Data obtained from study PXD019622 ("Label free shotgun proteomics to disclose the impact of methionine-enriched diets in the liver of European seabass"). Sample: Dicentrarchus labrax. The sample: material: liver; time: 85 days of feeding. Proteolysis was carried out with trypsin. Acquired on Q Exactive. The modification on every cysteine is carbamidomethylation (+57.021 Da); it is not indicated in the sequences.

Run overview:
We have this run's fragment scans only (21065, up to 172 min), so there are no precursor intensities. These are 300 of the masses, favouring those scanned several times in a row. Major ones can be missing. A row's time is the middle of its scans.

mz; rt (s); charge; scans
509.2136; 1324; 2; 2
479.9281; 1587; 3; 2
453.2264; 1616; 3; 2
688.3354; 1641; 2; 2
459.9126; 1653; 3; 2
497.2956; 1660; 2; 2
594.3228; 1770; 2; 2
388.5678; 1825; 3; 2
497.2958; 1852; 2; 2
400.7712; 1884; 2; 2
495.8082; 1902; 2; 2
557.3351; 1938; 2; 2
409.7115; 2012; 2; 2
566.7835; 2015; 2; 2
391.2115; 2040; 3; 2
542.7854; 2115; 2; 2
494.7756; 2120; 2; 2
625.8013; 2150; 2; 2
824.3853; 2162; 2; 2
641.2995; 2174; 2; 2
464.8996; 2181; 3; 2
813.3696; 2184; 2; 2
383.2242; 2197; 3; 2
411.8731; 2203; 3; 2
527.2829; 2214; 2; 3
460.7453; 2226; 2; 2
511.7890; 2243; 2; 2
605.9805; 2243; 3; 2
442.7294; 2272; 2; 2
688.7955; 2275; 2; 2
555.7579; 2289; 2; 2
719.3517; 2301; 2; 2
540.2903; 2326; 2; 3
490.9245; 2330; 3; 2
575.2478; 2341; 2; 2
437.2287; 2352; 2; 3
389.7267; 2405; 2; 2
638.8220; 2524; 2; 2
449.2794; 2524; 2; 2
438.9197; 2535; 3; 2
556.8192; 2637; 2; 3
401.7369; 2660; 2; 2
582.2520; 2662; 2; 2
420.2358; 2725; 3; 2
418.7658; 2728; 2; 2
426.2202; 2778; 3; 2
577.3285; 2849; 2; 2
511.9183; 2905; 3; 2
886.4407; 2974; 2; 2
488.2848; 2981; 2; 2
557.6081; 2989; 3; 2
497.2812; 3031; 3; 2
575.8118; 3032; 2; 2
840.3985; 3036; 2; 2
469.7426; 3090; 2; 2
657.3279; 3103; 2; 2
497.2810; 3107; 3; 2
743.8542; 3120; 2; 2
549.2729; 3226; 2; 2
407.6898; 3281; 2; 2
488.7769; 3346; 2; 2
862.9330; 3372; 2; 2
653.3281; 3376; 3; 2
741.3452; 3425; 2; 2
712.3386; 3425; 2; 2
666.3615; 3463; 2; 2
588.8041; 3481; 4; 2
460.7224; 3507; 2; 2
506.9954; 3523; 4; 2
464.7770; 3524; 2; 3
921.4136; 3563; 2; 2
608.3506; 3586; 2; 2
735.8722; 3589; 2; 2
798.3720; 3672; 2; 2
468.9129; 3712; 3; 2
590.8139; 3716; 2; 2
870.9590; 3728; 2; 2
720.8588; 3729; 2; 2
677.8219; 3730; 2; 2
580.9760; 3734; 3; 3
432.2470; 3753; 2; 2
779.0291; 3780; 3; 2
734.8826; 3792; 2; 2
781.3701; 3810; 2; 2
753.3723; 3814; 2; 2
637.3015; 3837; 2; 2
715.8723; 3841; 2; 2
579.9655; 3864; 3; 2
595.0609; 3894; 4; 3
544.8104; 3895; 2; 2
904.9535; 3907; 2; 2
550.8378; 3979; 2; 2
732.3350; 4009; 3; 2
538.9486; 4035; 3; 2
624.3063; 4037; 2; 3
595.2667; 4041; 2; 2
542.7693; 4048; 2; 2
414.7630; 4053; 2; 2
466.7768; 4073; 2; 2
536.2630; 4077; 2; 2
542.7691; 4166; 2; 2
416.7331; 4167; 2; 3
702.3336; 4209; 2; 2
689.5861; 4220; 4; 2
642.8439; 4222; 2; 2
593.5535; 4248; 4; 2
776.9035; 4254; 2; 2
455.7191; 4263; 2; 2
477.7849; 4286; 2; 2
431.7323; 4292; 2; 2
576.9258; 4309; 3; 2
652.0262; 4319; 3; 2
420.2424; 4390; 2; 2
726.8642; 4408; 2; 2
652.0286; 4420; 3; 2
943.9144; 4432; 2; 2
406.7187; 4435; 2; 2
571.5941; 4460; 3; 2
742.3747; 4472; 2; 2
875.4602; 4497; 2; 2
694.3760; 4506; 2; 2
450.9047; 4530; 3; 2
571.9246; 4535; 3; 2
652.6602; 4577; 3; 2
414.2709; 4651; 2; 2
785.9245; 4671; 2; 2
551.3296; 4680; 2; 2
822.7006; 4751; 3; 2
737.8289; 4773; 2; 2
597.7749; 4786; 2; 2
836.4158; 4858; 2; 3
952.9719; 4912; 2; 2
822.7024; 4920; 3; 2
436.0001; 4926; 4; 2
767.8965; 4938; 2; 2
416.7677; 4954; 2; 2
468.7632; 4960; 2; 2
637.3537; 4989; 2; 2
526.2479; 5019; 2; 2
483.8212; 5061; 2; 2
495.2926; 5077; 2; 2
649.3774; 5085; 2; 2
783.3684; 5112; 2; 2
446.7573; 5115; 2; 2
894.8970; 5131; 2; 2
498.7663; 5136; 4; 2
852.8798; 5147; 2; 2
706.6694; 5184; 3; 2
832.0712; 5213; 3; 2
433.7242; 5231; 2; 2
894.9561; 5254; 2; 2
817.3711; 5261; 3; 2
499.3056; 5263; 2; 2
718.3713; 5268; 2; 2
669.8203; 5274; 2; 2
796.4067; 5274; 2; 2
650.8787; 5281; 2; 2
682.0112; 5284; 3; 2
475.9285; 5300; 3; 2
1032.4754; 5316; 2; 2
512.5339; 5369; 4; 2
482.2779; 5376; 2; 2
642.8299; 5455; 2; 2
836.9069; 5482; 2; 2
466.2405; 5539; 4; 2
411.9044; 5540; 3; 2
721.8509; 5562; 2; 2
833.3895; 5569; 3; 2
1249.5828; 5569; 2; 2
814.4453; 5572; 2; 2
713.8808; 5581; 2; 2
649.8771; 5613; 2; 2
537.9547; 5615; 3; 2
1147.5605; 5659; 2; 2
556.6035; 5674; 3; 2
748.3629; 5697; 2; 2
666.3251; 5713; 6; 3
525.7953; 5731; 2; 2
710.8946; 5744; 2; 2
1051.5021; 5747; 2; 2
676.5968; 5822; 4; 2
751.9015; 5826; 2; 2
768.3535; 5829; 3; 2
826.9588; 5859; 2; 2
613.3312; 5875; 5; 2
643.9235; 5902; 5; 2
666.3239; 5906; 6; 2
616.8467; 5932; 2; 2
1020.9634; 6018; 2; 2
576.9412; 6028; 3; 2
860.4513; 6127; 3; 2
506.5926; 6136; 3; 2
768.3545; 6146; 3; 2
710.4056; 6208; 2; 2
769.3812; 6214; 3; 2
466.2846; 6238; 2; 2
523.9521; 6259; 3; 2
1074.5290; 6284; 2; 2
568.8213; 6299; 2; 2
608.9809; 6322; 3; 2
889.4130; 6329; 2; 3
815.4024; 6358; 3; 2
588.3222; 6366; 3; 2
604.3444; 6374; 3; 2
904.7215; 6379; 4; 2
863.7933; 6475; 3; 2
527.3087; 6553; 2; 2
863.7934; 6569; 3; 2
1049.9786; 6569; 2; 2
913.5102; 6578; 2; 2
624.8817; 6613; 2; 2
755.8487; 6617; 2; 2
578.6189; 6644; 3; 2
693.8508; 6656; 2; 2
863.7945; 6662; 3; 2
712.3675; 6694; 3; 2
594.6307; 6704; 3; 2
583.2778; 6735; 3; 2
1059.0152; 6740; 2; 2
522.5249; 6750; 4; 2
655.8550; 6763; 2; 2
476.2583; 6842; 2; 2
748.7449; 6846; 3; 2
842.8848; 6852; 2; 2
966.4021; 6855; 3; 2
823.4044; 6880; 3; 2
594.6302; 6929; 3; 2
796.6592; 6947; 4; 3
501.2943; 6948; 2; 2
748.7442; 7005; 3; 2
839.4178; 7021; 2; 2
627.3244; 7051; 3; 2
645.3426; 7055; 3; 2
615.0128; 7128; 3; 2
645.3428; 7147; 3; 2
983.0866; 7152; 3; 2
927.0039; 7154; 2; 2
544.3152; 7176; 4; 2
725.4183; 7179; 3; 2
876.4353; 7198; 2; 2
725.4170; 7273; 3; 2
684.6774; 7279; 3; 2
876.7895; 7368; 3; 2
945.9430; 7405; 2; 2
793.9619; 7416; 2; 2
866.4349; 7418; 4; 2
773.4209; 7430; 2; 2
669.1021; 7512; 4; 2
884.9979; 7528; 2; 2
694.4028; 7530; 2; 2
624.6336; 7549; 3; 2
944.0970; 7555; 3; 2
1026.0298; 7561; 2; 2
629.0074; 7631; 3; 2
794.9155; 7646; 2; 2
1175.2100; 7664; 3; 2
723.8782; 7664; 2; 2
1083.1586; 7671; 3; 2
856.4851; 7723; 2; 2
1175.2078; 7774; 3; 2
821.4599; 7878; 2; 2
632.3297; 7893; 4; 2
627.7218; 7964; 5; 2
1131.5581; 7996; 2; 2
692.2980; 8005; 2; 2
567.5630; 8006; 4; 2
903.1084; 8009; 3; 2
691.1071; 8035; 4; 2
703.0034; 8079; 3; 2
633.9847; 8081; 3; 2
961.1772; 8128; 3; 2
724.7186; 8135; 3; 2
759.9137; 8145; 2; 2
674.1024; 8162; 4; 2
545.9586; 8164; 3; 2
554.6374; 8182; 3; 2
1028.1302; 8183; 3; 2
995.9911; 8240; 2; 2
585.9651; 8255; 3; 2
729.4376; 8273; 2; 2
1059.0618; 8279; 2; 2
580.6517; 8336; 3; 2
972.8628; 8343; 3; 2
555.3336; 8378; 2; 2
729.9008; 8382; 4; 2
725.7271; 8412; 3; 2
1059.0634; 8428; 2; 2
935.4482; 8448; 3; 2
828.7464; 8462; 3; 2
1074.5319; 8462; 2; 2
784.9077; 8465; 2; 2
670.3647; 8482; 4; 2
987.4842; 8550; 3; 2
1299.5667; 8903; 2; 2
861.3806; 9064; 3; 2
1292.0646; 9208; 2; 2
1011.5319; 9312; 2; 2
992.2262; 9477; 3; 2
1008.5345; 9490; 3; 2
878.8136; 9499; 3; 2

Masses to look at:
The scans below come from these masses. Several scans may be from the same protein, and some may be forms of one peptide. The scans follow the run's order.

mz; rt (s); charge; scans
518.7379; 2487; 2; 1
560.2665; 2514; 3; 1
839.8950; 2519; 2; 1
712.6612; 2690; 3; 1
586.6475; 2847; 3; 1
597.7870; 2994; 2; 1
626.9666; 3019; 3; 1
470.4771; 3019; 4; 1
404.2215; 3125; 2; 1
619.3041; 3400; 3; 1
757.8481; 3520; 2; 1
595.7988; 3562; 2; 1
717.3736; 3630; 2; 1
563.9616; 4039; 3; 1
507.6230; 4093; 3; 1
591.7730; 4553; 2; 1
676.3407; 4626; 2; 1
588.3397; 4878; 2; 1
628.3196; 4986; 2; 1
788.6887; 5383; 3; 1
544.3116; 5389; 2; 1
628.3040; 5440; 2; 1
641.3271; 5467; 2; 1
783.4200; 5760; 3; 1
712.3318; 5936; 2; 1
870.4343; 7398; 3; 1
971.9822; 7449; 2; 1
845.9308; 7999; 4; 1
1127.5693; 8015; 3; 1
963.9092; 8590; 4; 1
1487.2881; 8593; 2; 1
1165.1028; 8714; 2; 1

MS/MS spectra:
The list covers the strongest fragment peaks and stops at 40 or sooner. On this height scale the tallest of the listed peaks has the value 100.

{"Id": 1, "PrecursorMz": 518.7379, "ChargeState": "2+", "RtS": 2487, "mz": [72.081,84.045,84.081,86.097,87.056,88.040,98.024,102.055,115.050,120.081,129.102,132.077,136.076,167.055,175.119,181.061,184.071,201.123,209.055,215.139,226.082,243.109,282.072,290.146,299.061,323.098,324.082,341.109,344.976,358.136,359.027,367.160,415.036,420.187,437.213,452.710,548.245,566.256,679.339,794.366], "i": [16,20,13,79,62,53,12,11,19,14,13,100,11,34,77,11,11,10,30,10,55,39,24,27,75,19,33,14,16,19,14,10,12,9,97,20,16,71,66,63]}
Ranking:
- NQDLEFDR 99%
Protein: Cytoplasmic aconitate hydratase (A0A8C4E7S4)
Annotated peaks:
  437.213 y3
  86.097 Imm-L/I
  175.119 y1
  566.256 y4
  679.339 y5
  794.366 y6
  87.056 a1
  226.082 b2-NH3
  88.040 Imm-D
  243.109 b2
  290.146 y2
  84.045 Imm-E-H2O
  452.710 y7-H2O^2
  358.136 b3
  548.245 y4-H2O
  120.081 Imm-F
  341.109 b3-NH3
  102.055 Imm-E
  420.187 y3-NH3

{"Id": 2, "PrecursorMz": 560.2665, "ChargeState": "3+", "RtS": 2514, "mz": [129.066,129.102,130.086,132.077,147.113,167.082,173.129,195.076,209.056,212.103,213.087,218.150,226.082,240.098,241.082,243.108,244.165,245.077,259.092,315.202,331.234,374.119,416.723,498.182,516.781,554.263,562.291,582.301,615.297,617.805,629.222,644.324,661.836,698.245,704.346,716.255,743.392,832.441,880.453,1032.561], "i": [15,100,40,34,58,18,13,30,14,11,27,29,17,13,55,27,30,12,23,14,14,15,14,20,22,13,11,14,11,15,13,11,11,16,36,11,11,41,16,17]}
Ranking:
- QEEEMSLKDEELAK 99%
Protein: Myosin heavy chain 11 (myh11a, A0A8C4HPL7)
Annotated peaks:
  129.102 y1-H2O
  147.113 y1
  241.082 b2-NH3
  832.441 y7
  130.086 y1-NH3
  704.346 y6
  218.150 y2
  259.092 internal EE
  516.781 y9^2
  498.182 b4-H2O
  1032.561 y9
  374.119 internal DEE
  582.301 y10^2
  416.723 y7^2
  331.234 y3
  629.222 b5-H2O
  554.263 p-H2O^3
  240.098 b2-H2O
  245.077 internal DE
  716.255 b6-H2O

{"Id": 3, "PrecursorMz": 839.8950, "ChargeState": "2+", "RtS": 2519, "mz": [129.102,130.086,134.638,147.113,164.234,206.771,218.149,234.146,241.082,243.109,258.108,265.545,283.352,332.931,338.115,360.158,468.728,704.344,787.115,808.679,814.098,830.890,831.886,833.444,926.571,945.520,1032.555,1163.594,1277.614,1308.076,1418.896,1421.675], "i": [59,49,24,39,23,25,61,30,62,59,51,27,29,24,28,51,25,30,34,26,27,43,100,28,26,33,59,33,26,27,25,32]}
The same neutral mass as scan 2, at another charge and at about the same time. Shared peaks include scan 2's y1, y2, y6 and y9.
Ranking:
- QEEEMSLKDEELAK 99%
Protein: Myosin heavy chain 11 (myh11a, A0A8C4HPL7)
Annotated peaks:
  241.082 b2-NH3
  218.149 y2
  129.102 y1-H2O
  1032.555 y9
  258.108 b2
  130.086 y1-NH3
  830.890 p-H2O^2
  147.113 y1
  1163.594 y10
  945.520 y8
  1421.675 y12
  704.344 y6

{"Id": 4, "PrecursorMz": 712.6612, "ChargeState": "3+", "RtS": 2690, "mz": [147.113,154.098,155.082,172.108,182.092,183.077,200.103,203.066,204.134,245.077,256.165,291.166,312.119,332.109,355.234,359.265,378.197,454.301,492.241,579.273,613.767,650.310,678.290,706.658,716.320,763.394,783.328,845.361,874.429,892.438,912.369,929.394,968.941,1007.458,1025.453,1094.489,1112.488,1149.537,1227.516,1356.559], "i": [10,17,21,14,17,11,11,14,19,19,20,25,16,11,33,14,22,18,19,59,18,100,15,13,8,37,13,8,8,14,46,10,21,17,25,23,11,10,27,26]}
Ranking:
- QAEAERDELSDELASNSSGK 99%
Protein: Myosin heavy chain 11 (myh11a, A0A8C4HPL7)
Annotated peaks:
  650.310 y7
  579.273 y6
  912.369 b8-NH3
  763.394 y8
  1227.516 b11-NH3
  1356.559 b12-NH3
  1025.453 b9-NH3
  291.166 y3
  1094.489 y11
  378.197 y4
  968.941 y18^2
  245.077 internal DE
  492.241 y5
  204.134 y2
  613.767 b11-H2O^2
  1007.458 y10
  182.092 b2-H2O
  312.119 b3-NH3
  678.290 b12-H2O^2
  172.108 a2
  203.066 internal SD
  892.438 y9
  706.658 p-H2O^3
  783.328 b7-NH3
  183.077 b2-NH3
  200.103 b2
  1112.488 b10-NH3
  332.109 internal SDE
  929.394 b8
  147.113 y1
  874.429 y9-H2O

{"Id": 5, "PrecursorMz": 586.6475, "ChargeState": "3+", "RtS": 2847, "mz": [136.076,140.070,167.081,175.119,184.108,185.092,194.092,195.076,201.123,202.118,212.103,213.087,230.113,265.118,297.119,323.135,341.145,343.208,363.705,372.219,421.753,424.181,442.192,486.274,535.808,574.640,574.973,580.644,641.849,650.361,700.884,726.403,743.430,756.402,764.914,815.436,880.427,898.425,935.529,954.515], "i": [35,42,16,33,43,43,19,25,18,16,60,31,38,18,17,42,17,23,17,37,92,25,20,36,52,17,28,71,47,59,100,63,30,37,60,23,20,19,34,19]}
Ranking:
- QTQTQTVEVPFRPAR 99%
Protein: Cytoplasmic aconitate hydratase (A0A8C4E7S4)
Annotated peaks:
  700.884 y12^2
  421.753 y7^2
  580.644 p-H2O^3
  726.403 y6-NH3
  212.103 b2-H2O
  764.914 y13^2
  650.361 y11^2
  535.808 y9^2
  641.849 y11-NH3^2
  230.113 b2
  372.219 y6^2
  756.402 y13-NH3^2
  486.274 y8^2
  175.119 y1
  213.087 b2-NH3
  743.430 y6
  815.436 y14^2
  343.208 y3
  442.192 b4-NH3
  954.515 y8-NH3
  898.425 b8-H2O
  201.123 internal TV
  341.145 b3-NH3
  363.705 y6-NH3^2
  202.118 a2

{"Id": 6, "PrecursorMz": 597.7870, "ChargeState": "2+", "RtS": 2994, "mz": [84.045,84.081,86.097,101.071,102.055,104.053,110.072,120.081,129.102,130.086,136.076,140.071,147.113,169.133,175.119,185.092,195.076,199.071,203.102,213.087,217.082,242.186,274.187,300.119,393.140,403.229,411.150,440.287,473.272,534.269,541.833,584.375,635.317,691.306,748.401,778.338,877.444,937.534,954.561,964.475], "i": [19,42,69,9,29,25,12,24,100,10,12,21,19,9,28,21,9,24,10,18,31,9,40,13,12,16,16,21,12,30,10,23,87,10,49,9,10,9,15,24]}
Ranking:
- ETSELTMEVR 99%
Protein: Myosin heavy chain 11 (myh11a, A0A8C4HPL7)
Annotated peaks:
  635.317 y5
  86.097 Imm-L/I
  748.401 y6
  274.187 y2
  217.082 internal SE
  534.269 y4
  102.055 a1
  175.119 y1
  104.053 Imm-M
  199.071 internal SE-H2O
  964.475 y8
  84.045 Imm-E-H2O
  213.087 b2-H2O
  403.229 y3
  300.119 b3-H2O
  203.102 a2
  877.444 y7

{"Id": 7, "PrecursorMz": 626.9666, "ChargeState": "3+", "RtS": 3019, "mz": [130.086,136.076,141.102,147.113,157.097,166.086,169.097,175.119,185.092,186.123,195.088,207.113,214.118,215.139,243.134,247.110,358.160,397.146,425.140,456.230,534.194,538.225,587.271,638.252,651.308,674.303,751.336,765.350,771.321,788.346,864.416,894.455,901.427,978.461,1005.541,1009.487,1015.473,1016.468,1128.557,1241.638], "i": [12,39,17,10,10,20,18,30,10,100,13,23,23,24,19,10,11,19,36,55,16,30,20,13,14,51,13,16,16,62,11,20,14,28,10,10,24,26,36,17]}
Ranking:
- NVDDGHIININSMSGHR 99%
Protein: Dehydrogenase/reductase SDR family member 11 (LOC127362485, A0A8C4IE19)
Annotated peaks:
  186.123 a2
  788.346 y7
  456.230 y4
  674.303 y6
  425.140 internal DDGH
  1128.557 y10
  175.119 y1
  978.461 b9
  1016.468 y9 13C
  1015.473 y9
  214.118 b2
  587.271 y5
  1241.638 y11
  771.321 y7-NH3
  901.427 y8
  195.088 internal GH
  638.252 b6
  751.336 b7
  864.416 b8

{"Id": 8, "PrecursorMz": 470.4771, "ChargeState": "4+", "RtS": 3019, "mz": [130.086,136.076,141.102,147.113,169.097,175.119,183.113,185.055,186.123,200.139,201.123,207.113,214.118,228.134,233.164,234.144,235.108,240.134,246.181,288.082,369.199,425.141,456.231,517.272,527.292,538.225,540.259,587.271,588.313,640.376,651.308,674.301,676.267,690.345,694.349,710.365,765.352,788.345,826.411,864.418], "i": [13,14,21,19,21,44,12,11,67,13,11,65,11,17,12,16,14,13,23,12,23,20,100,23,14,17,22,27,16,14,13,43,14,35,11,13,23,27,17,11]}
The same neutral mass as scan 7, in a different charge state and at about the same time. Recurring here: that scan's b2, b8, y1, y4, y5, y6 and y7.
Ranking:
- NVDDGHIININSMSGHR 99%
Protein: Dehydrogenase/reductase SDR family member 11 (LOC127362485, A0A8C4IE19)
Annotated peaks:
  456.231 y4
  186.123 a2
  175.119 y1
  674.301 y6
  587.271 y5
  788.345 y7
  369.199 y3
  425.141 internal DDGH
  288.082 internal DDG
  864.418 b8
  214.118 b2

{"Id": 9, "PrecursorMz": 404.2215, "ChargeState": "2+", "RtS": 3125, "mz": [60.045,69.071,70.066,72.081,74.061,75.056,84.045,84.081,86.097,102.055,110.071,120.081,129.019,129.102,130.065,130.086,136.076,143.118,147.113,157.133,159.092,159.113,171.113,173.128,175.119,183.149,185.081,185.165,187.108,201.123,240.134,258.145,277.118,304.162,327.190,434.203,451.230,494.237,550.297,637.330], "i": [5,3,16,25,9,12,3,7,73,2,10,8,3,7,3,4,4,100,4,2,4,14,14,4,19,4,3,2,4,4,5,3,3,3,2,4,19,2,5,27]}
Ranking:
- GISVFER 99%
Protein: N-acyl-aliphatic-L-amino acid amidohydrolase (LOC127372257, A0A8C4HKW9)
Annotated peaks:
  143.118 a2
  86.097 Imm-L/I
  637.330 y5
  72.081 Imm-V
  451.230 y3
  175.119 y1
  171.113 b2
  159.113 internal SV-CO
  120.081 Imm-F
  240.134 b3-H2O
  550.297 y4
  60.045 Imm-S
  201.123 internal IS
  187.108 internal SV
  434.203 y3-NH3
  173.128 internal IS-CO
  304.162 y2
  84.045 Imm-E-H2O
  277.118 internal FE
  258.145 b3
  102.055 Imm-E

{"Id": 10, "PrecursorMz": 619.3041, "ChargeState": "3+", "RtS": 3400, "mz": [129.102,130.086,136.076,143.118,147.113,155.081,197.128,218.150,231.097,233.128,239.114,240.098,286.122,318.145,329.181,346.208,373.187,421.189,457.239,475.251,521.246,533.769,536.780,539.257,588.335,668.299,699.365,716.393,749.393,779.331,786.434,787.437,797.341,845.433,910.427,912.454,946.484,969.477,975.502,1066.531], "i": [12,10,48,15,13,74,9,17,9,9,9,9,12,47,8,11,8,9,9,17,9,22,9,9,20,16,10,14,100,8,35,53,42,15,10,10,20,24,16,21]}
Ranking:
- HTQATEELTEQLEQAK 99%
Protein: Myosin heavy chain 11 (myh11a, A0A8C4HPL7)
Annotated peaks:
  797.341 b7
  588.335 y5
  946.484 y8
  475.251 y4
  218.150 y2
  668.299 b6
  845.433 y7
  716.393 y6
  147.113 y1
  129.102 y1-H2O
  346.208 y3
  699.365 y6-NH3
  910.427 b8
  130.086 y1-NH3
  521.246 b5-H2O
  539.257 b5
  239.114 b2
  457.239 y4-H2O
  779.331 b7-H2O
  329.181 y3-NH3

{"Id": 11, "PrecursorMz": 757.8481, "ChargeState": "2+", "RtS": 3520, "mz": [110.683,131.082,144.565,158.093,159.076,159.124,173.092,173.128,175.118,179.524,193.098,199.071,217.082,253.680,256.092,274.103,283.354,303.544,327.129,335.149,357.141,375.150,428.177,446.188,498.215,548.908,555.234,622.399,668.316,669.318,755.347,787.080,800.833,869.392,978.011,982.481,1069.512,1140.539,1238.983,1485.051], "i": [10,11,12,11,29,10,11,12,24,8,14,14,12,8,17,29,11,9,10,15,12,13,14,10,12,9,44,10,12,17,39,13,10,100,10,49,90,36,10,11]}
Ranking:
- TGDTASLNSLGYCR 99%
Protein: Medium-chain acyl-CoA ligase ACSF2, mitochondrial (LOC127356503, A0A8C4HW17)
Annotated peaks:
  869.392 y7
  1069.512 y9
  982.481 y8
  555.234 y4
  755.347 y6
  1140.539 y10
  159.076 b2
  274.103 b3
  175.118 y1
  256.092 b3-H2O
  335.149 y2
  199.071 internal DT-H2O
  428.177 b5-H2O
  375.150 b4
  498.215 y3
  217.082 internal DT
  357.141 b4-H2O
  668.316 y5
  158.093 y1-NH3
  173.092 internal TA
  131.082 a2
  446.188 b5

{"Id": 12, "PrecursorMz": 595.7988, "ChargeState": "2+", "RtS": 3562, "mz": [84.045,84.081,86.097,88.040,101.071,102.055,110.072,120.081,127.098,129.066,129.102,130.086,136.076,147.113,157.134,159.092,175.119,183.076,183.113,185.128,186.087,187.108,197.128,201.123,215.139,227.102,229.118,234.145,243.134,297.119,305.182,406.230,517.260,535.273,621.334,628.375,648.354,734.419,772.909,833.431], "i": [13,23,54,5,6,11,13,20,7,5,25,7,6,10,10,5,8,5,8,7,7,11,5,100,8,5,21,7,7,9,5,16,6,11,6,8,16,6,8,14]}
Ranking:
- DLEGQIETASK 99%
Protein: Myosin heavy chain 11 (myh11a, A0A8C4HPL7)
Annotated peaks:
  201.123 a2
  86.097 Imm-L/I
  129.102 y1-H2O
  84.081 Imm-K-NH3
  229.118 b2
  406.230 y4
  648.354 y6
  833.431 y8
  84.045 Imm-E-H2O
  535.273 y5
  102.055 Imm-E
  147.113 y1
  215.139 internal LE-CO
  243.134 internal LE
  234.145 y2
  130.086 y1-NH3
  186.087 internal GQ
  517.260 y5-H2O
  101.071 Imm-Q
  305.182 y3
  88.040 a1

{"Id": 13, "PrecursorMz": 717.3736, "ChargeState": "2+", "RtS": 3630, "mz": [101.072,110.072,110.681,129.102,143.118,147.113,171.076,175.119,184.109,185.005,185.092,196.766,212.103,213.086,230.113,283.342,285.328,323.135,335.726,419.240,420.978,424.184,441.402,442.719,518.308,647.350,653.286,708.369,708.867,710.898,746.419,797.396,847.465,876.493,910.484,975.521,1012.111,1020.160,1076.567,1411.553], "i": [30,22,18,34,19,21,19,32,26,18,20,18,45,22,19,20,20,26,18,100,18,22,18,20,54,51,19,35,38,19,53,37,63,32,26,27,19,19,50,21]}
Relative to scan 5, the neutral mass is about 324.19 Da lighter. Recurring here: scan 5's b2 and y1. Shifted by that mass: that scan's y6 to 419.240 (y3 here).
Ranking:
- QTQTQTVEVPFR 99%
Protein: Cytoplasmic aconitate hydratase (A0A8C4E7S4)
Annotated peaks:
  419.240 y3
  847.465 y7
  518.308 y4
  746.419 y6
  647.350 y5
  1076.567 y9
  212.103 b2-H2O
  708.867 p-NH3^2
  708.369 p-H2O^2
  175.119 y1
  101.072 a1
  975.521 y8
  213.086 b2-NH3
  230.113 b2

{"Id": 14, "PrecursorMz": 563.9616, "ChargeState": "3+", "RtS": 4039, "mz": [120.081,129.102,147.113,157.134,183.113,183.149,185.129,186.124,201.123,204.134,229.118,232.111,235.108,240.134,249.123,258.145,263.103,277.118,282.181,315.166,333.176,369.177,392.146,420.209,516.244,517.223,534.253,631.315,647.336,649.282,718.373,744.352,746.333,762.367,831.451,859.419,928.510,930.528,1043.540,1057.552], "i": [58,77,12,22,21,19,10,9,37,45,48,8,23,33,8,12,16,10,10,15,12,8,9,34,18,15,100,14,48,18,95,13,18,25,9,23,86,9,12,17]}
Ranking:
- IDFEKEPIAINSEGK 99%
Protein: Cytoplasmic aconitate hydratase (A0A8C4E7S4)
Annotated peaks:
  534.253 y5
  718.373 y7
  928.510 y9
  129.102 y1-H2O
  120.081 Imm-F
  647.336 y6
  229.118 b2
  204.134 y2
  201.123 a2
  420.209 y4
  240.134 internal EK-H2O
  762.367 b6
  859.419 b7
  235.108 internal DF-CO
  157.134 internal IA-CO
  516.244 y5-H2O
  1057.552 y10
  263.103 internal DF
  315.166 y3-H2O
  517.223 y5-NH3
  744.352 b6-H2O
  258.145 internal EK
  147.113 y1
  333.176 y3
  1043.540 b9
  282.181 internal PIA
  277.118 internal FE
  185.129 internal IA
  831.451 y8
  186.124 y2-H2O
  392.146 internal DFE
  249.123 internal FE-CO

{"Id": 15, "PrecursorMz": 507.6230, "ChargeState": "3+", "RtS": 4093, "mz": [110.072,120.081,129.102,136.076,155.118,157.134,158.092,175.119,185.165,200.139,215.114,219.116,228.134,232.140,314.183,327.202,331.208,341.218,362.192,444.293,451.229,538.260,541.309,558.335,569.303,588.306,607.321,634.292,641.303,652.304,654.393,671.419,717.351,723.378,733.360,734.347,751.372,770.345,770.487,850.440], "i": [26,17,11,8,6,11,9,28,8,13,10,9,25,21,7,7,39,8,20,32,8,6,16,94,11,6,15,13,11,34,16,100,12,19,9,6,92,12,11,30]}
Ranking:
- ALEHSNVVINLVGR 99%
Protein: NADH dehydrogenase [ubiquinone] 1 alpha subcomplex subunit 9, mitochondrial (ndufa9a, A0A8C4H288)
Annotated peaks:
  671.419 y6
  558.335 y5
  751.372 b7
  331.208 y3
  652.304 b6
  444.293 y4
  850.440 b8
  175.119 y1
  110.072 Imm-H
  228.134 internal IN
  232.140 y2
  723.378 a7
  654.393 y6-NH3
  541.309 y5-NH3
  634.292 b6-H2O
  200.139 internal IN-CO
  157.134 a2
  770.487 y7
  215.114 y2-NH3
  158.092 y1-NH3
  733.360 b7-H2O
  451.229 b4
  341.218 internal INL
  327.202 internal VIN
  314.183 y3-NH3
  538.260 b5
  734.347 b7-NH3

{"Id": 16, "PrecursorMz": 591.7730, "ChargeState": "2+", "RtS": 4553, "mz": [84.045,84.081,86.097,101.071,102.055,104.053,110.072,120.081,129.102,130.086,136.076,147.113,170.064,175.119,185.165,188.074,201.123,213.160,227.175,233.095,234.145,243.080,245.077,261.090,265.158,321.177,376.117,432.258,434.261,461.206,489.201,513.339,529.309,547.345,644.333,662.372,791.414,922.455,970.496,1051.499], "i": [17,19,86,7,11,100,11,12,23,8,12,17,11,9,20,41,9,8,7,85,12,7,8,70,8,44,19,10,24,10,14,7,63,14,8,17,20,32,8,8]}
Ranking:
- MEMEDIISSK 99%
Protein: Myosin heavy chain 11 (myh11a, A0A8C4HPL7)
Annotated peaks:
  104.053 Imm-M
  86.097 Imm-L/I
  233.095 a2
  261.090 b2
  321.177 y3
  922.455 y8
  434.261 y4
  129.102 y1-H2O
  791.414 y7
  376.117 internal MED
  84.081 Imm-K-NH3
  662.372 y6
  147.113 y1
  84.045 Imm-E-H2O
  547.345 y5
  489.201 internal MEDI
  234.145 y2
  102.055 Imm-E
  201.123 internal IS
  1051.499 y9
  245.077 internal ED
  130.086 y1-NH3
  227.175 internal II
  243.080 b2-H2O

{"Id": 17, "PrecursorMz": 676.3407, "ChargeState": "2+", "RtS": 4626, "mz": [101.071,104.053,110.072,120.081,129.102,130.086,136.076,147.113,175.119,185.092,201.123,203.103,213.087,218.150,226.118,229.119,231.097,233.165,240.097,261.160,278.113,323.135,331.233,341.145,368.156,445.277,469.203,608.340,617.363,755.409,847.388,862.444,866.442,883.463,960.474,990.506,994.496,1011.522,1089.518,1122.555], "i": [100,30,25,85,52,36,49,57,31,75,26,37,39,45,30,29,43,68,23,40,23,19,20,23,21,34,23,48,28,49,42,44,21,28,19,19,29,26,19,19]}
Ranking:
- DPQQQFYNLAK 90%
Protein: Cytoplasmic aconitate hydratase (A0A8C4E7S4)
Annotated peaks:
  101.071 Imm-Q
  120.081 Imm-F
  185.092 a2
  147.113 y1
  129.102 y1-H2O
  136.076 Imm-Y
  755.409 y6
  608.340 y5
  218.150 y2
  213.087 b2
  130.086 y1-NH3
  445.277 y4
  226.118 internal PQ
  994.496 y8-NH3
  883.463 y7
  201.123 y2-NH3
  1011.522 y8
  278.113 internal YN
  469.203 b4
  341.145 b3
  866.442 y7-NH3
  331.233 y3
  1122.555 y9-NH3
  323.135 b3-H2O

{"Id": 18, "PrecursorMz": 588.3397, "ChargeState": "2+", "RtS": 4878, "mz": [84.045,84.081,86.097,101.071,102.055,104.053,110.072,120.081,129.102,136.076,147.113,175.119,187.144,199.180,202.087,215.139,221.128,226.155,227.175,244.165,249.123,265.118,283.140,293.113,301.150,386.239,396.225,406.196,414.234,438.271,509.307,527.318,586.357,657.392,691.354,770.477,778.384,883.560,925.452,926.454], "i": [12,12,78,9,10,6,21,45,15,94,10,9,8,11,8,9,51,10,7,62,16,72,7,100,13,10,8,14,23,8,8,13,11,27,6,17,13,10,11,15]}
Ranking:
- YEILAASAIPK 99%
Protein: Myosin heavy chain 11 (myh11a, A0A8C4HPL7)
Annotated peaks:
  293.113 b2
  136.076 Imm-Y
  86.097 Imm-L/I
  265.118 a2
  244.165 y2
  657.392 y7
  770.477 y8
  129.102 y1-H2O
  406.196 b3
  301.150 internal AASA
  84.081 Imm-K-NH3
  84.045 Imm-E-H2O
  199.180 internal IL-CO
  586.357 y6
  147.113 y1
  226.155 y2-H2O
  883.560 y9
  102.055 Imm-E
  227.175 internal IL

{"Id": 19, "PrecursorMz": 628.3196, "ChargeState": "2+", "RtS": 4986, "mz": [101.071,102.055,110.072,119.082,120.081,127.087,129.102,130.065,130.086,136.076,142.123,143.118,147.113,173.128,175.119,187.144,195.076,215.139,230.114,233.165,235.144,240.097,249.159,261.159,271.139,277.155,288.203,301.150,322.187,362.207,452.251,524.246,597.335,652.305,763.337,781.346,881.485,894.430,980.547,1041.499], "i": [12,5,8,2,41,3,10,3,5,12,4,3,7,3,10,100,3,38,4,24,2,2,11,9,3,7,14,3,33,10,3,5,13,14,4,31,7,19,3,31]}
Ranking:
- TIFIEQSDFR 99%
Protein: Glutamine--tRNA ligase (A0A8C4GPJ8)
Annotated peaks:
  187.144 a2
  120.081 Imm-F
  215.139 b2
  322.187 y2
  1041.499 y8
  781.346 y6
  233.165 internal IF-CO
  894.430 y7
  652.305 y5
  101.071 Imm-Q
  362.207 b3
  175.119 y1
  261.159 internal IF
  524.246 y4
  102.055 Imm-E
  763.337 y6-H2O

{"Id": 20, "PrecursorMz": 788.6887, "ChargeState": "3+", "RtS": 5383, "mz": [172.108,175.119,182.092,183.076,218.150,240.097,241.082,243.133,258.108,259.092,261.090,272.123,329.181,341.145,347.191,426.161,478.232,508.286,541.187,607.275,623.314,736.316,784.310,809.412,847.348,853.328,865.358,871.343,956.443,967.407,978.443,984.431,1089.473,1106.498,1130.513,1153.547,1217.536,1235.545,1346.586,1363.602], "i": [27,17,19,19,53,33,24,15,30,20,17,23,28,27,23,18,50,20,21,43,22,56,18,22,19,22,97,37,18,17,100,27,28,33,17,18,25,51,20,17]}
Ranking:
- QAEDDKNSLQEQLEEEMEAK 99%
Protein: Myosin heavy chain 11 (myh11a, A0A8C4HPL7)
Annotated peaks:
  978.443 y8
  865.358 y7
  736.316 y6
  218.150 y2
  1235.545 y10
  478.232 y4
  607.275 y5
  871.343 b8-NH3
  1106.498 y9
  240.097 internal QE-H2O
  258.108 internal QE
  1089.473 y9-NH3
  329.181 y3-H2O
  984.431 b9-NH3
  172.108 a2
  1217.536 y10-H2O
  241.082 internal EE-H2O
  347.191 y3
  541.187 b5-H2O
  1346.586 y11-NH3
  259.092 internal EE
  183.076 b2-NH3
  182.092 b2-H2O
  847.348 y7-H2O
  426.161 b4-H2O
  784.310 b7-NH3
  261.090 internal EM
  1363.602 y11
  243.133 internal LE

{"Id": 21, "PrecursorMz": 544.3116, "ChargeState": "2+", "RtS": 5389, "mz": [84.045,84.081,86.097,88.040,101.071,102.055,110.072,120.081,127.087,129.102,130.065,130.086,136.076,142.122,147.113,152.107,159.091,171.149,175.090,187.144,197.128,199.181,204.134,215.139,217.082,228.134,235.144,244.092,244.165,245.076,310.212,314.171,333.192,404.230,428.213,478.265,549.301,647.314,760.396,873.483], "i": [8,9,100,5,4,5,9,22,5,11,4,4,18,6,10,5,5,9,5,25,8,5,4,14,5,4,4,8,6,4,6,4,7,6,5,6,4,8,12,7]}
Ranking:
- LTILNEAWK 99%
Protein: VPS35 endosomal protein-sorting factor-like (DLA_Ib00370, E6ZGL1)
Annotated peaks:
  86.097 Imm-L/I
  187.144 a2
  215.139 b2
  760.396 y6
  129.102 y1-H2O
  147.113 y1
  84.081 Imm-K-NH3
  197.128 b2-H2O
  244.092 internal NE
  647.314 y5
  84.045 Imm-E-H2O
  333.192 y2
  873.483 y7
  310.212 b3-H2O
  404.230 y3
  159.091 Imm-W
  102.055 Imm-E
  428.213 internal LNEA
  130.086 y1-NH3
  228.134 internal LN

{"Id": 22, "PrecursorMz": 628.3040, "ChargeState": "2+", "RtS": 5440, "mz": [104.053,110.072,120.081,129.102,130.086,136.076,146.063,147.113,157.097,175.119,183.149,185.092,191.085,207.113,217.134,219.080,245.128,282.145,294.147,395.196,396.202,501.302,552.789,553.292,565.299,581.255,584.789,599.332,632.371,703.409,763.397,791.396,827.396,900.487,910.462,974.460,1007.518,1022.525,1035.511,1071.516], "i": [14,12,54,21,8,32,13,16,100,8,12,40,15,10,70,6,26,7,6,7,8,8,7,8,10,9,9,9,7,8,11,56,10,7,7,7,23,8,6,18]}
Ranking:
- SPPFFDGLTM[+15.9949]K 99%
Protein: Cytoplasmic aconitate hydratase (A0A8C4E7S4)
Annotated peaks:
  157.097 a2
  217.134 internal PF-CO
  120.081 Imm-F
  185.092 b2
  245.128 internal PF
  1007.518 y9-CH4SO
  129.102 y1-H2O
  1071.516 y9
  147.113 y1
  104.053 Imm-M
  763.397 y7-CH4SO
  827.396 y7
  565.299 y5
  584.789 y10^2
  130.086 y1-NH3
  501.302 y5-CH4SO
  553.292 y10-CH4SO^2 13C
  282.145 b3
  552.789 y10-CH4SO^2
  974.460 y8
  910.462 y8-CH4SO
  395.196 y3
  294.147 y2

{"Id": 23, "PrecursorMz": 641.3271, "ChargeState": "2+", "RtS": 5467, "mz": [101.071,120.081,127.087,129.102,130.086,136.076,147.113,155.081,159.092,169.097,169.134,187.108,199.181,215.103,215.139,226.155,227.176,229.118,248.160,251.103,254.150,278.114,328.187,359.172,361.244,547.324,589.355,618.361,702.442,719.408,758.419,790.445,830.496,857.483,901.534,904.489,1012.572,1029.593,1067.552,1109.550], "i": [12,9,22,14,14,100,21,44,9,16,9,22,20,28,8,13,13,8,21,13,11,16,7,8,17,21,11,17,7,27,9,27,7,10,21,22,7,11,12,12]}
Ranking:
- VDYNATAWLTK 99%
Protein: Myosin heavy chain 11 (myh11a, A0A8C4HPL7)
Annotated peaks:
  136.076 Imm-Y
  215.103 b2
  790.445 y7
  719.408 y6
  187.108 a2
  904.489 y8
  547.324 y4
  248.160 y2
  147.113 y1
  618.361 y5
  361.244 y3
  278.114 internal YN
  130.086 y1-NH3
  129.102 y1-H2O
  1067.552 y9
  159.092 Imm-W
  359.172 internal TAW
  215.139 internal LT

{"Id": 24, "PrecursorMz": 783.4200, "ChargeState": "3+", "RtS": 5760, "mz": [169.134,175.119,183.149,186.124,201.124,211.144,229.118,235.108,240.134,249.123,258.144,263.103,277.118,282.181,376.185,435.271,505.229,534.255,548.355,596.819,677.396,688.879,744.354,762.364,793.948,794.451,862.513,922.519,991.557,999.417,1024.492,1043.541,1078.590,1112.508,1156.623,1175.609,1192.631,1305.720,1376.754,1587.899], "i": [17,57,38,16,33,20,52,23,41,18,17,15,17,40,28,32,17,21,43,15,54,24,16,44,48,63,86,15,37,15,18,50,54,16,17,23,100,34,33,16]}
Against scan 14, this peptide measures about 658.38 Da heavier. The peaks in common include scan 14's b2, b6 and b9. Moved by the same mass: that scan's y2 to 862.513 (y7 here), y3 to 991.557 (y8 here), y4 to 1078.590 (y9 here), y5 to 1192.631 (y10 here), y6 to 1305.720 (y11 here).
Ranking:
- IDFEKEPIAINSEGKEIFLR 99%
Protein: Cytoplasmic aconitate hydratase (A0A8C4E7S4)
Annotated peaks:
  1192.631 y10
  862.513 y7
  794.451 y14^2 13C
  175.119 y1
  1078.590 y9
  677.396 y5
  229.118 b2
  1043.541 b9
  793.948 y14^2
  762.364 b6
  548.355 y4
  240.134 internal EK-H2O
  282.181 internal PIA
  183.149 internal PI-CO
  991.557 y8
  1305.720 y11
  1376.754 y12
  201.124 a2
  435.271 y3
  376.185 b3
  688.879 y12^2
  235.108 internal DF-CO
  1175.609 y10-NH3
  534.255 internal FEKE
  211.144 internal PI
  249.123 internal FE-CO
  258.144 internal EK
  1156.623 b10
  505.229 b4
  277.118 internal FE
  186.124 internal GK
  744.354 b6-H2O
  596.819 y10^2
  922.519 y16^2
  263.103 internal DF

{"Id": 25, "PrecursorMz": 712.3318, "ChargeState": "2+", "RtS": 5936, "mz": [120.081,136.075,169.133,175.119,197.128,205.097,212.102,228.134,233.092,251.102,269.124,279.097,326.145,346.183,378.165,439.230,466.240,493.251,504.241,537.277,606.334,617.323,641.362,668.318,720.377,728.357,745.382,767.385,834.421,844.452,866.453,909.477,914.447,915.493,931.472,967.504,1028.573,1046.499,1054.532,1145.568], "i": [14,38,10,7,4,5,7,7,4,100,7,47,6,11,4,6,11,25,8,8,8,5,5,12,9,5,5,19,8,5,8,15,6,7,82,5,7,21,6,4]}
Ranking:
- DYVDPNNIFGNR 99%
Protein: Alkylglycerone-phosphate synthase (agps, A0A8P4K9Y8)
Annotated peaks:
  251.102 a2
  931.472 y8
  279.097 b2
  136.075 Imm-Y
  493.251 y4
  1046.499 y9
  120.081 Imm-F
  466.240 y8^2
  346.183 y3
  720.377 y6
  834.421 y7
  606.334 y5
  228.134 internal NI
  175.119 y1
  212.102 internal PN
  326.145 internal PNN
  914.447 y8-NH3
  439.230 internal PNNI
  205.097 internal FG
  378.165 b3
  1145.568 y10

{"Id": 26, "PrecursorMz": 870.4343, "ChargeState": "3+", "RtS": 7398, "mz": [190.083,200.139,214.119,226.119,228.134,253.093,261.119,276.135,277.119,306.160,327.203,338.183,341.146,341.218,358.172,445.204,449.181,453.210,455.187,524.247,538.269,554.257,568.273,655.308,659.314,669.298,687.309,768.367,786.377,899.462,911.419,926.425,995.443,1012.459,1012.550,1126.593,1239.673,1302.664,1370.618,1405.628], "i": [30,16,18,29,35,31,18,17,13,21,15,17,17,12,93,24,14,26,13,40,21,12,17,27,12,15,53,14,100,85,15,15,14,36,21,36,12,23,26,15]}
Ranking:
- SIHDAYVLLNLGDSVTTDHISPAGN 99%
Protein: Cytoplasmic aconitate hydratase (A0A8C4E7S4)
Annotated peaks:
  786.377 b7
  358.172 y4
  899.462 b8
  687.309 b6
  524.247 b5
  1126.593 b10
  228.134 internal LN
  253.093 internal HD
  190.083 y2
  226.119 internal PAG
  1370.618 y14
  453.210 b4
  445.204 y5
  1012.550 b9
  261.119 y3
  341.146 y4-NH3
  338.183 b3
  200.139 internal LN-CO
  911.419 y9
  669.298 b6-H2O
  995.443 y10-NH3
  768.367 b7-H2O
  455.187 internal TTDH
  341.218 internal LLN
  1239.673 b11
  659.314 a6

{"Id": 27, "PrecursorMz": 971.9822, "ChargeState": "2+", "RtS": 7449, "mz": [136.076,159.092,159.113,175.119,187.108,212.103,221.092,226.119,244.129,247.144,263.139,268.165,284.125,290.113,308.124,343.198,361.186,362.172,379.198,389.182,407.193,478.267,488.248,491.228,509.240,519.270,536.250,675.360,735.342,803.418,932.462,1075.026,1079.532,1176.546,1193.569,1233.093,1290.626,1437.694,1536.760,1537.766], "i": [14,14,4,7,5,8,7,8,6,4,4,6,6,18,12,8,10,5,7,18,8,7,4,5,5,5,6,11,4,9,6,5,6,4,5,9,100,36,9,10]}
Ranking:
- YGSVVFPNFEQGVACLR 99%
Protein: Alkylglycerone-phosphate synthase (agps, A0A8P4K9Y8)
Annotated peaks:
  1290.626 y11
  1437.694 y12
  290.113 b3-H2O
  389.182 b4-H2O
  136.076 Imm-Y
  308.124 b3
  675.360 y6
  1537.766 y13 13C
  1536.760 y13
  803.418 y7
  343.198 internal GSVV
  407.193 b4
  212.103 internal PN
  226.119 internal GSV-H2O
  221.092 b2
  175.119 y1
  379.198 a4
  932.462 y8
  244.129 internal GSV
  1079.532 y9
  187.108 internal SV
  1193.569 y10
  519.270 y4
  488.248 b5-H2O
  247.144 internal VF
  1176.546 y10-NH3
  159.113 internal SV-CO

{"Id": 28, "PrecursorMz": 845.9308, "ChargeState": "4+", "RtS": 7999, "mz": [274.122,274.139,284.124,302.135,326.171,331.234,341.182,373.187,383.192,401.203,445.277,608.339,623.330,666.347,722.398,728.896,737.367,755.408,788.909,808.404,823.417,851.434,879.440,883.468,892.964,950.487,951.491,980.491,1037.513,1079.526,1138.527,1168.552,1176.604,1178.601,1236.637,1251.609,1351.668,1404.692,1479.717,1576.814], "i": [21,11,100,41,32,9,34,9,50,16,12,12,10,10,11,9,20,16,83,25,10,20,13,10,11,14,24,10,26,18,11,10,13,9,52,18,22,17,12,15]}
Against scan 17, the neutral mass is about 2029.03 Da heavier. Shared peaks include scan 17's y3, y4, y5, y6 and y7.
Ranking:
- [+42.0106]-SATVNNPFQHLVEPLDPKDPQQQFYNLAK 99%
Protein: Cytoplasmic aconitate hydratase (A0A8C4E7S4)
Annotated peaks:
  284.124 b3-H2O
  788.909 y13^2
  1236.637 y10
  383.192 b4-H2O
  302.135 b3
  341.182 internal DPK
  326.171 internal VEP
  1351.668 y11
  1251.609 b11
  755.408 y6
  401.203 b4
  1576.814 y13
  608.339 y5
  1479.717 b13
  445.277 y4
  1138.527 b10
  274.139 a3
  722.398 internal PFQHLV
  623.330 internal PFQHL
  883.468 y7
  666.347 internal PLDPKD
  373.187 internal PFQ
  331.234 y3

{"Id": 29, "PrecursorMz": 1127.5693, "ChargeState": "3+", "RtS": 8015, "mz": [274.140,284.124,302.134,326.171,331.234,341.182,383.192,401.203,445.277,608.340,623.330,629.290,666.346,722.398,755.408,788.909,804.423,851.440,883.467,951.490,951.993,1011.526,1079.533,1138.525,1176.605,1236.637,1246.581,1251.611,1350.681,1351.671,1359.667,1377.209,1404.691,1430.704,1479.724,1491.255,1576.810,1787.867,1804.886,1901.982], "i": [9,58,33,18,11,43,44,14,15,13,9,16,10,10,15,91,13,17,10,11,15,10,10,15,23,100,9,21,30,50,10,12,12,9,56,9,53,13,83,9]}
Same neutral mass as scan 28, at another charge and at about the same time. Shared peaks include that scan's y4, y5, y6, y7, y10, y11, y13 and y13^2.
Ranking:
- [+42.0106]-SATVNNPFQHLVEPLDPKDPQQQFYNLAK 99%
Protein: Cytoplasmic aconitate hydratase (A0A8C4E7S4)
Annotated peaks:
  1236.637 y10
  788.909 y13^2
  1804.886 b16
  284.124 b3-H2O
  1479.724 b13
  1576.810 y13
  1351.671 y11
  383.192 b4-H2O
  341.182 internal DPK
  302.134 b3
  1350.681 b12
  1251.611 b11
  326.171 internal VEP
  629.290 b6
  445.277 y4
  755.408 y6
  1138.525 b10
  401.203 b4
  608.340 y5
  1787.867 b16-NH3
  331.234 y3
  722.398 internal PFQHLV
  883.467 y7
  666.346 internal PLDPKD
  1011.526 y8
  1901.982 y16
  623.330 internal PFQHL
  274.140 a3

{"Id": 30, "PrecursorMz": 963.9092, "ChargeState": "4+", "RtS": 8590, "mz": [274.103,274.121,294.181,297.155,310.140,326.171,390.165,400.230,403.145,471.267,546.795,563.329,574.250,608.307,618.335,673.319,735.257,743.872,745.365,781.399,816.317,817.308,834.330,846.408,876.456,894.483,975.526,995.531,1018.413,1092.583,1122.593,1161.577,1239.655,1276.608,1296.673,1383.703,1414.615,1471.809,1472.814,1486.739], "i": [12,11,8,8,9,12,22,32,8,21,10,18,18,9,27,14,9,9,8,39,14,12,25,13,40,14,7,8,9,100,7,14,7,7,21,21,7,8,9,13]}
Ranking:
- TGDEWCIYPTYDYTHCLCDSIENITHSLCTK 60%
- something unlisted 40%
Protein: Glutamine--tRNA ligase (A0A8C4GPJ8), if the peptide is right
Annotated peaks:
  846.408 y7
  274.103 b3
  608.307 y5
  745.365 y6
  403.145 b4
  1414.615 y23^2

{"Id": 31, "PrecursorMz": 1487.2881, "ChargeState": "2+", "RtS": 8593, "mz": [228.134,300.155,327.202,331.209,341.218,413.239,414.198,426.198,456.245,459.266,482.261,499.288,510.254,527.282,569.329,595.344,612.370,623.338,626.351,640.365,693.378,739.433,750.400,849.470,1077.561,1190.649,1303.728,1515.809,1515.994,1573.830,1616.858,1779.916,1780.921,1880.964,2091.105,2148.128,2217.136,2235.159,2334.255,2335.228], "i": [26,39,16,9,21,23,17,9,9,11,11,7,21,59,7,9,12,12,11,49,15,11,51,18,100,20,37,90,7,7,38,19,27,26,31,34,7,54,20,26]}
Ranking: unknown

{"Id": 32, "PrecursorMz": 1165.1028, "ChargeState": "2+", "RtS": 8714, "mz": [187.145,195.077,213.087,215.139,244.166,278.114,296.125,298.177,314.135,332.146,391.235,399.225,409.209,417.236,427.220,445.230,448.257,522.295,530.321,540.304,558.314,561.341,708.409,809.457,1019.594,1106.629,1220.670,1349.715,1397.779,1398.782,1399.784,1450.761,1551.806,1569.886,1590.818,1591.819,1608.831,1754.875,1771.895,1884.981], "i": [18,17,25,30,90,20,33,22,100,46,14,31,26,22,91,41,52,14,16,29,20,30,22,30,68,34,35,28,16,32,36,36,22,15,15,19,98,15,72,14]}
Ranking:
- ETTLLYGTTENSPLTFLGFPK 99%
Protein: Medium-chain acyl-CoA ligase ACSF2, mitochondrial (LOC127356503, A0A8C4HW17)
Annotated peaks:
  314.135 b3-H2O
  1608.831 y15
  427.220 b4-H2O
  244.166 y2
  1771.895 y16
  1019.594 y9
  448.257 y4
  332.146 b3
  445.230 b4
  1450.761 y13
  1220.670 y11
  1106.629 y10
  399.225 internal SPLT
  215.139 internal TL
  809.457 y7
  561.341 y5
  540.304 b5-H2O
  1349.715 y12
  213.087 b2-H2O
  708.409 y6
  298.177 internal SPL
  1551.806 y14
  417.236 a4
  558.314 b5
  1591.819 y15-H2O 13C
  187.145 internal TL-CO
  530.321 a5
  1754.875 y16-NH3
  1590.818 y15-H2O
  1884.981 y17
  391.235 y3

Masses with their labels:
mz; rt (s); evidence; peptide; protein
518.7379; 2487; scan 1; NQDLEFDR; Cytoplasmic aconitate hydratase (A0A8C4E7S4)
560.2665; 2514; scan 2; QEEEMSLKDEELAK; myh11a
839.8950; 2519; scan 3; QEEEMSLKDEELAK; myh11a
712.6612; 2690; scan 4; QAEAERDELSDELASNSSGK; myh11a
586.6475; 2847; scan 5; QTQTQTVEVPFRPAR; Cytoplasmic aconitate hydratase (A0A8C4E7S4)
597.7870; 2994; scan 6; ETSELTMEVR; myh11a
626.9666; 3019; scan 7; NVDDGHIININSMSGHR; Dehydrogenase/reductase SDR family member 11 (A0A8C4IE19)
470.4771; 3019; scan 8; NVDDGHIININSMSGHR; Dehydrogenase/reductase SDR family member 11 (A0A8C4IE19)
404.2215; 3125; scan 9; GISVFER; N-acyl-aliphatic-L-amino acid amidohydrolase (A0A8C4HKW9)
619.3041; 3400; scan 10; HTQATEELTEQLEQAK; myh11a
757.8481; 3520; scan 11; TGDTASLNSLGYCR; Medium-chain acyl-CoA ligase ACSF2, mitochondrial (A0A8C4HW17)
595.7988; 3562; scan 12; DLEGQIETASK; myh11a
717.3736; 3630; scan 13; QTQTQTVEVPFR; Cytoplasmic aconitate hydratase (A0A8C4E7S4)
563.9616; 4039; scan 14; IDFEKEPIAINSEGK; Cytoplasmic aconitate hydratase (A0A8C4E7S4)
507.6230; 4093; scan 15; ALEHSNVVINLVGR; ndufa9a
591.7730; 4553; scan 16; MEMEDIISSK; myh11a
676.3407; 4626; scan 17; DPQQQFYNLAK; Cytoplasmic aconitate hydratase (A0A8C4E7S4)
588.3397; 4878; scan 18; YEILAASAIPK; myh11a
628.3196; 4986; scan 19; TIFIEQSDFR; Glutamine--tRNA ligase (A0A8C4GPJ8)
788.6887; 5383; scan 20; QAEDDKNSLQEQLEEEMEAK; myh11a
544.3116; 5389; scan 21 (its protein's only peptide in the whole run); LTILNEAWK; VPS35 endosomal protein-sorting factor-like (E6ZGL1) (rests on one peptide)
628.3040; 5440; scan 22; SPPFFDGLTM[+15.9949]K; Cytoplasmic aconitate hydratase (A0A8C4E7S4)
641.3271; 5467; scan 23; VDYNATAWLTK; myh11a
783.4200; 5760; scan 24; IDFEKEPIAINSEGKEIFLR; Cytoplasmic aconitate hydratase (A0A8C4E7S4)
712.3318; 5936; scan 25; DYVDPNNIFGNR; agps
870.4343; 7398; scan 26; SIHDAYVLLNLGDSVTTDHISPAGN; Cytoplasmic aconitate hydratase (A0A8C4E7S4)
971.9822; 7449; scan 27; YGSVVFPNFEQGVACLR; agps
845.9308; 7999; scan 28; [+42.0106]-SATVNNPFQHLVEPLDPKDPQQQFYNLAK; Cytoplasmic aconitate hydratase (A0A8C4E7S4)
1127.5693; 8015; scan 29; [+42.0106]-SATVNNPFQHLVEPLDPKDPQQQFYNLAK; Cytoplasmic aconitate hydratase (A0A8C4E7S4)
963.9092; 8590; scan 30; TGDEWCIYPTYDYTHCLCDSIENITHSLCTK (uncertain); Glutamine--tRNA ligase (A0A8C4GPJ8), if the peptide is right
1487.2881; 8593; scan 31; unlabelled; -
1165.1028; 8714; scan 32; ETTLLYGTTENSPLTFLGFPK; Medium-chain acyl-CoA ligase ACSF2, mitochondrial (A0A8C4HW17)

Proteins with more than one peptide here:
- Scans 1, 5, 13, 14, 17, 22, 24, 26, 28 and 29: 9 peptides of Cytoplasmic aconitate hydratase (A0A8C4E7S4). These scans cover residues 2-30, 72-86, 159-166, 584-603, 661-671 and 677-701 of its 906 residues.
- Scans 2, 3, 4, 6, 10, 12, 16, 18, 20 and 23: 9 peptides of Myosin heavy chain 11 (myh11a, A0A8C4HPL7). These scans cover residues 591-601, 735-745, 857-870, 1208-1223, 1239-1248, 1347-1366, 1518-1527, 1635-1645 and 1712-1731 of its 1943 residues.
- Scans 11 and 32: 2 peptides of Medium-chain acyl-CoA ligase ACSF2, mitochondrial (LOC127356503, A0A8C4HW17). These scans cover residues 392-412 and 480-493 of its 604 residues.
- Scans 25 and 27: 2 peptides of Alkylglycerone-phosphate synthase (agps, A0A8P4K9Y8). These scans cover residues 366-382 and 620-631 of its 634 residues.